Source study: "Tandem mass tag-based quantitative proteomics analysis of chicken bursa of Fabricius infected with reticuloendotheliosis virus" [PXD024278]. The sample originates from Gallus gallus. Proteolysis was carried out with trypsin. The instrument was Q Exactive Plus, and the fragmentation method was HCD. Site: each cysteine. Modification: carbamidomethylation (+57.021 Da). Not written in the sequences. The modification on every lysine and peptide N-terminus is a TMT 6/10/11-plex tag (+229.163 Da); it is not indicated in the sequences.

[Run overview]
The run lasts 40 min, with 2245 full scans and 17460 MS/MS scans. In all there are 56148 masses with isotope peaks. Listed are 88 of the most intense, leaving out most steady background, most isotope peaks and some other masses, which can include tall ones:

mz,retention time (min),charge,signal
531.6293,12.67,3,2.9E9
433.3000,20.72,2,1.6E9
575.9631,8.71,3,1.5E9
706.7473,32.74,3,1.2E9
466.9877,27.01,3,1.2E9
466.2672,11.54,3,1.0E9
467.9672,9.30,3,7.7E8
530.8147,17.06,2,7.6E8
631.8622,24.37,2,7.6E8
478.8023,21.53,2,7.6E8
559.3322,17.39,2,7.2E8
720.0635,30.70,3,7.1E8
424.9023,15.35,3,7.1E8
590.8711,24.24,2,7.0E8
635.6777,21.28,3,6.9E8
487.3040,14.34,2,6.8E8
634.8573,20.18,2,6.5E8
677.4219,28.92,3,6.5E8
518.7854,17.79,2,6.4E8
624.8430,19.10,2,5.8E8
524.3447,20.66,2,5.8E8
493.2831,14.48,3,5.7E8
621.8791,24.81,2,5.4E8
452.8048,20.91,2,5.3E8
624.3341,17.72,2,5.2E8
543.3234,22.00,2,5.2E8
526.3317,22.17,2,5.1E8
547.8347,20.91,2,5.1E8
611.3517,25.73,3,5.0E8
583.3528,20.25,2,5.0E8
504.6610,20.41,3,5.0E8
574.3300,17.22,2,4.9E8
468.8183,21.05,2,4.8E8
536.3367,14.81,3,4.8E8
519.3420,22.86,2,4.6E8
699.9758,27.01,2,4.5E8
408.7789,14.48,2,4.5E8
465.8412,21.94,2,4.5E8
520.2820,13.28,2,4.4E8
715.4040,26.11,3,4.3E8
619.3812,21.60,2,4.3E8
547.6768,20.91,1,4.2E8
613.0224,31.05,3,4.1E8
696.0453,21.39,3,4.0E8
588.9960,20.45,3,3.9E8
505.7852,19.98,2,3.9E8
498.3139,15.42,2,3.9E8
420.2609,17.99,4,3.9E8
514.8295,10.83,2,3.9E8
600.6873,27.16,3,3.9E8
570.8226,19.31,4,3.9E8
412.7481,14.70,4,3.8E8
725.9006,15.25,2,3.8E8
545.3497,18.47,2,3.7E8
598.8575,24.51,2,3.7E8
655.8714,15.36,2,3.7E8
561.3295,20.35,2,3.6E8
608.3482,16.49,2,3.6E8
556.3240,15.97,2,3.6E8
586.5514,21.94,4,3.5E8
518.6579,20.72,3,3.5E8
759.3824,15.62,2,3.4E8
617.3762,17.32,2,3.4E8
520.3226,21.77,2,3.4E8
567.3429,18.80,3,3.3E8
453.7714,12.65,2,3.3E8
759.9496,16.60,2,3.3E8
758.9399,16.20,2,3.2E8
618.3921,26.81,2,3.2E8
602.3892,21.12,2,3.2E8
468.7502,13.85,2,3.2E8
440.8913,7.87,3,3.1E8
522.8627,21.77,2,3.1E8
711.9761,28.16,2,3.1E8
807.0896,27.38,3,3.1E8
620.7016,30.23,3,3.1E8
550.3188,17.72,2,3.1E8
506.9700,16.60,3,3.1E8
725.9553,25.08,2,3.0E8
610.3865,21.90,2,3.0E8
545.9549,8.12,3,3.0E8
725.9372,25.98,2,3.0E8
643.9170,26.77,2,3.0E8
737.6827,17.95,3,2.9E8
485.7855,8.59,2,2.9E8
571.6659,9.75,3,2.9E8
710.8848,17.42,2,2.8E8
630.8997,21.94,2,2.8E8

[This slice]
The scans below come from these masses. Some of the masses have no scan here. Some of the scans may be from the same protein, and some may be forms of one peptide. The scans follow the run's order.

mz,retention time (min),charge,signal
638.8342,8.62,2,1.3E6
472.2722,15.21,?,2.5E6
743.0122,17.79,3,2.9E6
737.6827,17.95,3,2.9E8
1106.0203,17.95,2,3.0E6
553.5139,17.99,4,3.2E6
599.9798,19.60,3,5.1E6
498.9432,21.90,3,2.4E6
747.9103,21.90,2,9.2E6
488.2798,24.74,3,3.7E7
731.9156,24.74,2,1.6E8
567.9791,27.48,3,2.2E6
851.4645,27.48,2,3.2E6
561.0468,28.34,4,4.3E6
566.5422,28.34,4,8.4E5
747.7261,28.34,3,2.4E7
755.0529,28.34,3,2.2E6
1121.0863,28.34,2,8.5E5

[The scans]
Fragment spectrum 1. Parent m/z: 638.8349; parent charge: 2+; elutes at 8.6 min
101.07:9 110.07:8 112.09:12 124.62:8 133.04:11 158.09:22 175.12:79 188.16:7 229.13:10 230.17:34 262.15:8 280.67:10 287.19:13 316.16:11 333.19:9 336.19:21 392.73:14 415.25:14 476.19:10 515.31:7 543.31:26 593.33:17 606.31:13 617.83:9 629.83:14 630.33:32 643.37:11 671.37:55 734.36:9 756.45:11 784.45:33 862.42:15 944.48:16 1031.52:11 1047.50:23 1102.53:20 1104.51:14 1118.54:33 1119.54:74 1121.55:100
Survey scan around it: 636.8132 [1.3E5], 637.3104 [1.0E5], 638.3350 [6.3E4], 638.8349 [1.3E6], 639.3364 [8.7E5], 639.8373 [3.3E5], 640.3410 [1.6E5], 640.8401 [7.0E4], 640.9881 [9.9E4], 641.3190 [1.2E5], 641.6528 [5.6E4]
Annotated peaks: {"y1 +R": 175.12, "y3 +SA": 333.19, "y5 +LC": 606.31, "y6 +Q": 734.36, "y7 +Q": 862.42, "b1 +G": 287.19, "b2 +Q": 415.25, "b3 +Q": 543.31, "b4 +Q": 671.37, "b5 +L": 784.45, "b6 +C": 944.48, "b7 +S": 1031.52, "y1-NH3": 158.09, "y2-NH3": 229.13, "y3-NH3": 316.16, "y4-NH3": 476.19, "a3": 515.31, "a4": 643.37, "precursor-H2O++": 629.83, "precursor-NH3++": 630.33, "immonium Q": 101.07, "immonium R-NH3": 112.09, "immonium C(cam)": 133.04, "cleaved tag": 230.17}
Possible identities:
1. GQQQLCSAR, 99%
From: t-SNARE coiled-coil homology domain-containing protein (LOC112529982, A0A8V0XAI2)

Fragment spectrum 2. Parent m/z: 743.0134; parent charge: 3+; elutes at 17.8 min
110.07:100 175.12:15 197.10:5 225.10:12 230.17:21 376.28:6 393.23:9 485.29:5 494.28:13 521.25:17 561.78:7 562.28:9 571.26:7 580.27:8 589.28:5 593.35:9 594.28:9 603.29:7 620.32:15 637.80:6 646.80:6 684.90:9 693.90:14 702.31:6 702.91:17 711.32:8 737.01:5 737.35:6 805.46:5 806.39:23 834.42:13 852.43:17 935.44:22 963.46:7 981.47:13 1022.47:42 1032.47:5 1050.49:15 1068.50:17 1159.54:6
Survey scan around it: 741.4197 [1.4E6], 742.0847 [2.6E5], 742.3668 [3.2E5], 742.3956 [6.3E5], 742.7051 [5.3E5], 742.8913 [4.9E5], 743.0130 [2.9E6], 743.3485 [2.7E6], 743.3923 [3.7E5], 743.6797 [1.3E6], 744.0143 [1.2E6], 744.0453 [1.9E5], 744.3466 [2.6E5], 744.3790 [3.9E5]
Annotated peaks: none made
Possible identities: no peptide assigned

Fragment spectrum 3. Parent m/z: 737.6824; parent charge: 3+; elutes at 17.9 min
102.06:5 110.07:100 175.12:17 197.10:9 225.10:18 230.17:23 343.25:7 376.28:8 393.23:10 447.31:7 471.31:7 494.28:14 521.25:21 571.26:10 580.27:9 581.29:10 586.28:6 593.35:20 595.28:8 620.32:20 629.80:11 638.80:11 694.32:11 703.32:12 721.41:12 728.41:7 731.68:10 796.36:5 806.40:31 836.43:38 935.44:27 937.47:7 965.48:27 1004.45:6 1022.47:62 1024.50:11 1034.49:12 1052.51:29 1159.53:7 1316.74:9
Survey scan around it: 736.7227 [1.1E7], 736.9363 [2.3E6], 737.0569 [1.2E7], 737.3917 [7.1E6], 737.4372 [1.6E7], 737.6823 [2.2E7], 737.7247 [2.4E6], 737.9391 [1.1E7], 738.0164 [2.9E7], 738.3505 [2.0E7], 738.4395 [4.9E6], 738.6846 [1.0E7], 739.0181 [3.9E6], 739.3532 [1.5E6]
Annotated peaks: {"y1 +R": 175.12, "y4 +SCV": 521.25, "y5 +V": 620.32, "y6 +W": 806.40, "y7 +E": 935.44, "y8 +S": 1022.47, "y9 +H": 1159.53, "y9++": 580.27, "b1 +Y": 393.23, "b2 +T": 494.28, "b3 +V": 593.35, "b4 +Q": 721.41, "b5 +D": 836.43, "b6 +E": 965.48, "b7 +S": 1052.51, "b8++ +H": 595.28, "b9++ +S": 638.80, "b10++ +E": 703.32, "b11++ +W": 796.36, "y8-H2O": 1004.45, "y9-H2O++": 571.26, "b7-H2O": 1034.49, "b8-H2O++": 586.28, "b9-H2O++": 629.80, "b10-H2O++": 694.32, "a6": 937.47, "precursor-H2O+++": 731.68, "SH-CO internal": 197.10, "SH internal": 225.10, "immonium E": 102.06, "immonium H": 110.07, "cleaved tag": 230.17}
Possible identities:
1. YTVQDESHSEWVSCVR, 99%
From: Small ribosomal subunit protein RACK1 (RACK1, P63247)

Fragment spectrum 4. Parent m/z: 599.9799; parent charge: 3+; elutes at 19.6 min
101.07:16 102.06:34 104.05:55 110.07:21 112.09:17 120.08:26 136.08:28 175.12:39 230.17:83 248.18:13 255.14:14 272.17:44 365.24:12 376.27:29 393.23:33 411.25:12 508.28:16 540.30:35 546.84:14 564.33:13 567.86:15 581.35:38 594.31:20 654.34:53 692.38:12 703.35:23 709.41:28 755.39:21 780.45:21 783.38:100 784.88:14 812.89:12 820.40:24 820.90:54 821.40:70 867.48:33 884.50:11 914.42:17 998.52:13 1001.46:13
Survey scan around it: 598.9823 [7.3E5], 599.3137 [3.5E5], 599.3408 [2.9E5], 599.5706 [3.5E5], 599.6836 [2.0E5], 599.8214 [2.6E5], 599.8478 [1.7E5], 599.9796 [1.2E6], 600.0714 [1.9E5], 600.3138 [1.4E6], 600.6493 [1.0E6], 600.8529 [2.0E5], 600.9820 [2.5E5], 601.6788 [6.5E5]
Annotated peaks: {"y1 +R": 175.12, "y2 +P": 272.17, "y8": 884.50, "y9++ +M": 508.28, "y12++ +FNE": 703.35, "b1 +Y": 393.23, "b2 +F": 540.30, "b3 +N": 654.34, "b4 +E": 783.38, "b5 +M": 914.42, "b6 +S": 1001.46, "y2-NH3": 255.14, "y3-NH3": 411.25, "y5-NH3": 581.35, "y6-NH3": 709.41, "y7-NH3": 780.45, "y8-NH3": 867.48, "y9-NH3": 998.52, "a1": 365.24, "a4": 755.39, "precursor-NH3+++": 594.31, "immonium Q": 101.07, "immonium E": 102.06, "immonium M": 104.05, "immonium R-NH3": 112.09, "immonium F": 120.08, "immonium Y": 136.08, "cleaved tag": 230.17}
Possible identities:
1. YFNEMSAQGLRPR, 99%
From: Coiled-coil domain-containing protein 6 (RCJMB04_3i14, Q5F443)

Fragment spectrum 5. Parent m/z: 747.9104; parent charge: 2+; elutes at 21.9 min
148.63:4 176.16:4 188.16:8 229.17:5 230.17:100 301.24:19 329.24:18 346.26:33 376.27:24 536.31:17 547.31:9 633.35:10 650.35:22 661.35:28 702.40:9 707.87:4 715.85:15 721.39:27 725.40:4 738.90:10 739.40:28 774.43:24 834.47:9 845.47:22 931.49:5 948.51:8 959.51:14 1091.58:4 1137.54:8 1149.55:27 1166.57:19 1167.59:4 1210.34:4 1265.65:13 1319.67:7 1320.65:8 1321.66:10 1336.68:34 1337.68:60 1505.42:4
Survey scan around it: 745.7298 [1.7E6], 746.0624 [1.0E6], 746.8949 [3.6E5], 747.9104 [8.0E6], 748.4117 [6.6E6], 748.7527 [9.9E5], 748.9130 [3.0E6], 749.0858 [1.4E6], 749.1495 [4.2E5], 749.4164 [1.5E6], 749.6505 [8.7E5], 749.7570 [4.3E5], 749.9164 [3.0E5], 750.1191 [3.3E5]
Annotated peaks: {"y1 +K": 376.27, "y2 +C": 536.31, "y3 +N": 650.35, "y4 +A": 721.39, "y5 +L": 834.47, "y6 +N": 948.51, "y7 +W(diox)": 1166.57, "b1 +V": 329.24, "b2 +W(diox)": 547.31, "b3 +N": 661.35, "b4 +L": 774.43, "b5 +A": 845.47, "b6 +N": 959.51, "y6-NH3": 931.49, "y7-NH3": 1149.55, "a1": 301.24, "a3": 633.35, "precursor-H2O++": 738.90, "precursor-NH3++": 739.40, "cleaved tag": 230.17}
Possible identities:
1. VW(diox)NLANCK, 90%
From: Small ribosomal subunit protein RACK1 (RACK1, P63247)

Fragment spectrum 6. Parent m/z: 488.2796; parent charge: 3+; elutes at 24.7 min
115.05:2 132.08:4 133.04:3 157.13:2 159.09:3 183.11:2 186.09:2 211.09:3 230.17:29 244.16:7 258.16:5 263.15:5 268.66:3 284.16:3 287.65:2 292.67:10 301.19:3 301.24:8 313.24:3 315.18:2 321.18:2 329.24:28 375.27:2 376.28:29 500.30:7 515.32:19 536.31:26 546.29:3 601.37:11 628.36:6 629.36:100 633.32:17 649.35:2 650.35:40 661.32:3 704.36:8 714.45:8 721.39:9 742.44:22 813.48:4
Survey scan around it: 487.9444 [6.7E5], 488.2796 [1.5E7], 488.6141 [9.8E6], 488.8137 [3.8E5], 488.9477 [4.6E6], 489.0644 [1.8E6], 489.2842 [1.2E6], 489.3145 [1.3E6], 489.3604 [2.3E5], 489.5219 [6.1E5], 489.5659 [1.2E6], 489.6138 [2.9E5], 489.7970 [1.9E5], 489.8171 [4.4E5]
Against scan 5, this peptide measures about 31.99 Da lighter. Shared peaks include that scan's b1, y1, y2, y3 and y4. Moved by the same mass: scan 5's b2 to 515.32, b3 to 629.36, b4 to 742.44, b5 to 813.48.
Annotated peaks: {"y1 +K": 376.28, "y2 +C": 536.31, "y2++": 268.66, "y3 +N": 650.35, "y4 +A": 721.39, "b1 +V": 329.24, "b2 +W": 515.32, "b3 +N": 629.36, "b4 +L": 742.44, "b5 +A": 813.48, "y3-NH3": 633.32, "y4-NH3": 704.36, "a1": 301.24, "a3": 601.37, "a4": 714.45, "AN internal": 186.09, "immonium C(cam)": 133.04, "immonium W": 159.09, "cleaved tag": 230.17}
Possible identities:
1. VWNLANCK, 99%
From: Small ribosomal subunit protein RACK1 (RACK1, P63247)

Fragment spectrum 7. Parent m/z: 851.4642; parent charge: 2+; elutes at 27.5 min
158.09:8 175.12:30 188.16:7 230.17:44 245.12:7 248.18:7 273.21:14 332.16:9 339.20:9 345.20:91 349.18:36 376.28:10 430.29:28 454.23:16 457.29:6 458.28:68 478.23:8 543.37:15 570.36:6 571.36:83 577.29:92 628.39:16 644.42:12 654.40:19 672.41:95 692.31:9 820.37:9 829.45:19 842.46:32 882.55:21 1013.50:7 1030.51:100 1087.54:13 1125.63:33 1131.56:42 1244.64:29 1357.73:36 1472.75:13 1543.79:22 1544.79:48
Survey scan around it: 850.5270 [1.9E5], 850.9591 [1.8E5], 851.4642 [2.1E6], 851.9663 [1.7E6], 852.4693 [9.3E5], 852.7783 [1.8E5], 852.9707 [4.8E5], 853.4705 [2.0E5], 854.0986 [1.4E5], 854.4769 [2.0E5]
Annotated peaks: {"y1 +R": 175.12, "y3 +SS": 349.18, "y4 +E": 478.23, "y5 +V": 577.29, "y6 +D": 692.31, "y7 +Q": 820.37, "y9 +PI": 1030.51, "y10 +T": 1131.56, "y11 +L": 1244.64, "y12 +L": 1357.73, "b1 +D": 345.20, "b2 +L": 458.28, "b3 +L": 571.36, "b4 +T": 672.41, "b6 +PI": 882.55, "b8 +QD": 1125.63, "y1-NH3": 158.09, "y2-NH3": 245.12, "y3-NH3": 332.16, "y9-NH3": 1013.50, "b4-H2O": 654.40, "a2": 430.29, "a3": 543.37, "a4": 644.42, "precursor-H2O++": 842.46, "PIQ internal": 339.20, "PIQD internal": 454.23, "cleaved tag": 230.17}
Possible identities:
1. DLLTPIQDVESSR, 99%
From: Lysine-specific demethylase 3A (KDM3A, Q5ZIX8)

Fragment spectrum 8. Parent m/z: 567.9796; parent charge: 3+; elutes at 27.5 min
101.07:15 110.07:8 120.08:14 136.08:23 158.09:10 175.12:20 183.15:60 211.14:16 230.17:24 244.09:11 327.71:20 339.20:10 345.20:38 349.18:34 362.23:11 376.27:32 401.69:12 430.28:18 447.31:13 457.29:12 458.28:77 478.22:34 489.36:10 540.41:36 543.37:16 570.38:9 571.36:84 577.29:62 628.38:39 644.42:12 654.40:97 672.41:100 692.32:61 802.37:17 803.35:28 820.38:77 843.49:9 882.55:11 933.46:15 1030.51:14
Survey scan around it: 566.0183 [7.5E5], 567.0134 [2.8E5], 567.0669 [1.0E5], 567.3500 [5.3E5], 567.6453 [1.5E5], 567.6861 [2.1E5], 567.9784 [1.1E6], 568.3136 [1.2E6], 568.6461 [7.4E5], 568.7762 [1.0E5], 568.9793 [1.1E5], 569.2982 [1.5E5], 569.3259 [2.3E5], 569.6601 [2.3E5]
The same neutral mass as scan 7, at another charge and at about the same time. The peaks in common include scan 7's b6, y1, y3, y4, y5, y6, y7 and y9.
Annotated peaks: {"y1 +R": 175.12, "y3 +SS": 349.18, "y4 +E": 478.22, "y5 +V": 577.29, "y6 +D": 692.32, "y7 +Q": 820.38, "y8 +I": 933.46, "y9 +P": 1030.51, "b1 +D": 345.20, "b2 +L": 458.28, "b3 +L": 571.36, "b4 +T": 672.41, "b6 +PI": 882.55, "y1-NH3": 158.09, "y7-H2O": 802.37, "y7-NH3": 803.35, "y7-H2O++": 401.69, "b4-H2O": 654.40, "a2": 430.28, "a3": 543.37, "a4": 644.42, "PI-CO internal": 183.15, "PI internal": 211.14, "QD internal": 244.09, "PIQ internal": 339.20, "immonium Q": 101.07, "cleaved tag": 230.17}
Possible identities:
1. DLLTPIQDVESSR, 99%
From: Lysine-specific demethylase 3A (KDM3A, Q5ZIX8)

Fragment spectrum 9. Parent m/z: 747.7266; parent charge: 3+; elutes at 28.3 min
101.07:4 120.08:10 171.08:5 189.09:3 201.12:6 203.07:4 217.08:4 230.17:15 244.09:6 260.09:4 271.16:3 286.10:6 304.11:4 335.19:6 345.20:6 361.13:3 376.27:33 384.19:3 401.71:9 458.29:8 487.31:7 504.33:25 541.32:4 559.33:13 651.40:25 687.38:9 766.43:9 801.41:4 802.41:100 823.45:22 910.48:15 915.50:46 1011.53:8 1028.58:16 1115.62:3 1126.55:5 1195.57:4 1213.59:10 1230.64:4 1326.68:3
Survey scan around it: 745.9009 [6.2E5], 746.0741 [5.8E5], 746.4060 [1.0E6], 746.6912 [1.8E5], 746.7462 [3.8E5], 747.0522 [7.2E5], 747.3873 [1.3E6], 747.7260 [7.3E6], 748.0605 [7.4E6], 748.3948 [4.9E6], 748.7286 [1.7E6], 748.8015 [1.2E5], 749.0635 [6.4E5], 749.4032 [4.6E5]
Annotated peaks: {"y1 +K": 376.27, "y2 +Q": 504.33, "y3 +F": 651.40, "y4 +D": 766.43, "y5 +G": 823.45, "y6 +S": 910.48, "y7 +T": 1011.53, "y8 +D": 1126.55, "y9 +S": 1213.59, "y10 +I": 1326.68, "b1 +D": 345.20, "b3 +LT": 559.33, "b4 +Q": 687.38, "b5 +D": 802.41, "b6 +I": 915.50, "b7 +I": 1028.58, "b8 +S": 1115.62, "b9 +D": 1230.64, "y2-NH3": 487.31, "y9-H2O": 1195.57, "b3-H2O": 541.32, "TS-H2O internal": 171.08, "TS internal": 189.09, "IS internal": 201.12, "SD internal": 203.07, "DT internal": 217.08, "QD internal": 244.09, "SGD internal": 260.09, "SDT-H2O internal": 286.10, "SDT internal": 304.11, "DTSG internal": 361.13, "immonium Q": 101.07, "immonium F": 120.08, "cleaved tag": 230.17}
Possible identities:
1. DLTQDIISDTSGDFQK, 99%
From: Annexin (Q6QAZ9)

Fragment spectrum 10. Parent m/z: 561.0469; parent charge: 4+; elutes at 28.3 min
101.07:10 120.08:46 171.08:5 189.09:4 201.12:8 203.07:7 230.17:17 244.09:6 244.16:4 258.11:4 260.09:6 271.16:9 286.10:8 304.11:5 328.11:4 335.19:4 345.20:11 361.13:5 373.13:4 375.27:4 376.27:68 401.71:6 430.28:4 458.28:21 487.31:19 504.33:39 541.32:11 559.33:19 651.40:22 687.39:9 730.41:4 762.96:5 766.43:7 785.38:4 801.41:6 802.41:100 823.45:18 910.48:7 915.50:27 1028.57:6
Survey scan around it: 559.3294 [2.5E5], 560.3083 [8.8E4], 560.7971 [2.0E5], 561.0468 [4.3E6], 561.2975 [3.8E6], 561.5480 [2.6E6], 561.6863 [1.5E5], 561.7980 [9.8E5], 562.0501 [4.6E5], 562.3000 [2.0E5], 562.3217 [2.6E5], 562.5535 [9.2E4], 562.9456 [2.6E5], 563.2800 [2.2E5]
Same neutral mass as scan 9, in a different charge state and at about the same time. The peaks in common include that scan's b6, b7, y1, y2, y3, y4, y5 and y6.
Annotated peaks: {"y1 +K": 376.27, "y2 +Q": 504.33, "y3 +F": 651.40, "y4 +D": 766.43, "y5 +G": 823.45, "y6 +S": 910.48, "b1 +D": 345.20, "b2 +L": 458.28, "b3 +T": 559.33, "b4 +Q": 687.39, "b5 +D": 802.41, "b6 +I": 915.50, "b7 +I": 1028.57, "y2-NH3": 487.31, "y2-NH3++": 244.16, "b3-H2O": 541.32, "b5-NH3": 785.38, "a2": 430.28, "TS-H2O internal": 171.08, "TS internal": 189.09, "IS internal": 201.12, "SD internal": 203.07, "QD internal": 244.09, "SGD internal": 260.09, "SDT-H2O internal": 286.10, "SDT internal": 304.11, "DTSG internal": 361.13, "immonium Q": 101.07, "immonium F": 120.08, "cleaved tag": 230.17}
Possible identities:
1. DLTQDIISDTSGDFQK, 99%
From: Annexin (Q6QAZ9)

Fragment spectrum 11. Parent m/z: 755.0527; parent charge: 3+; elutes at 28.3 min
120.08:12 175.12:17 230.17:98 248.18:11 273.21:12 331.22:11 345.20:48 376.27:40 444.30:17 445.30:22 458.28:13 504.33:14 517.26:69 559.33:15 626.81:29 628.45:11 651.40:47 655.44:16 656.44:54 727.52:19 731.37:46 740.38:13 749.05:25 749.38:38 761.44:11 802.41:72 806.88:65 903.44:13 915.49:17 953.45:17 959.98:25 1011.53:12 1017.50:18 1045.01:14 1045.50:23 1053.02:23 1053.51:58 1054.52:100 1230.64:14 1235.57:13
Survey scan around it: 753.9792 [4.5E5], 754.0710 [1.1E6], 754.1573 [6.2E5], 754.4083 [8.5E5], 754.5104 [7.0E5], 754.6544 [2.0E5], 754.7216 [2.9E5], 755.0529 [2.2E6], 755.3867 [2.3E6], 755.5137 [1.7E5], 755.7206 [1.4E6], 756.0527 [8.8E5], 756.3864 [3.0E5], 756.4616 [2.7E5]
Compared with scan 10, the neutral mass is about 21.98 Da heavier. The peaks in common include scan 10's b1, b2, b3, b5, b6, y1, y2 and y3.
Annotated peaks: {"y1 +K": 376.27, "y2 +Q": 504.33, "y3 +F": 651.40, "y7": 1011.53, "y9 +SD(na)": 1235.57, "y11++ +II": 731.37, "y14++ +TQD": 903.44, "y15++ +L": 959.98, "b1 +D": 345.20, "b2 +L": 458.28, "b3 +T": 559.33, "b5 +QD": 802.41, "b6 +I": 915.49, "precursor-H2O+++": 749.05, "precursor-NH3+++": 749.38, "immonium F": 120.08, "cleaved tag": 230.17}
Possible identities:
1. DLTQDIISDTSGDFQK + a sodium ion in place of a proton (+21.982 Da) (site open), 90%
From: Annexin (Q6QAZ9)

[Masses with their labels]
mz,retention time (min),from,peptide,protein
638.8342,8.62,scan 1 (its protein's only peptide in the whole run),GQQQLCSAR,t-SNARE coiled-coil homology domain-containing protein (A0A8V0XAI2) (rests on one peptide)
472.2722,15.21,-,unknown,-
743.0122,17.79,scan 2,unknown,-
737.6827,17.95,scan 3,YTVQDESHSEWVSCVR,RACK1
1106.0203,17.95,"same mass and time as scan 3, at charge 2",YTVQDESHSEWVSCVR,RACK1
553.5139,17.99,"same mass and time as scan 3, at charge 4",YTVQDESHSEWVSCVR,RACK1
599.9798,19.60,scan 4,YFNEMSAQGLRPR,Coiled-coil domain-containing protein 6 (Q5F443)
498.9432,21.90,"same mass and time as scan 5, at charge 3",VW(diox)NLANCK,RACK1
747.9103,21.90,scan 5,VW(diox)NLANCK,RACK1
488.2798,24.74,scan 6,VWNLANCK,RACK1
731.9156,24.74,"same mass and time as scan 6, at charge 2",VWNLANCK,RACK1
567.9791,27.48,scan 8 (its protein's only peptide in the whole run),DLLTPIQDVESSR,KDM3A (rests on one peptide)
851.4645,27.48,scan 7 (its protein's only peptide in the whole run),DLLTPIQDVESSR,KDM3A (rests on one peptide)
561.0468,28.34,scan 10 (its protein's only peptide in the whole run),DLTQDIISDTSGDFQK,Annexin (Q6QAZ9) (rests on one peptide)
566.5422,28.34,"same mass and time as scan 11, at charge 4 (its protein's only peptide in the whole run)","DLTQDIISDTSGDFQK, carrying a sodium ion in place of a proton (+21.982 Da) at an undetermined site",Annexin (Q6QAZ9) (rests on one peptide)
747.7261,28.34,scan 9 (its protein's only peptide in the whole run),DLTQDIISDTSGDFQK,Annexin (Q6QAZ9) (rests on one peptide)
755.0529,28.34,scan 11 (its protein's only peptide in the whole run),DLTQDIISDTSGDFQK with a sodium ion in place of a proton (+21.982 Da); the site is not settled,Annexin (Q6QAZ9) (rests on one peptide)
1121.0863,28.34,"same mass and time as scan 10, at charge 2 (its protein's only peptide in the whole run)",DLTQDIISDTSGDFQK,Annexin (Q6QAZ9) (rests on one peptide)

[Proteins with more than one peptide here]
- Scans 3, 5 and 6: 2 peptides of Small ribosomal subunit protein RACK1 (RACK1, P63247). These scans cover residues 140-155 and 176-183 of its 317 residues.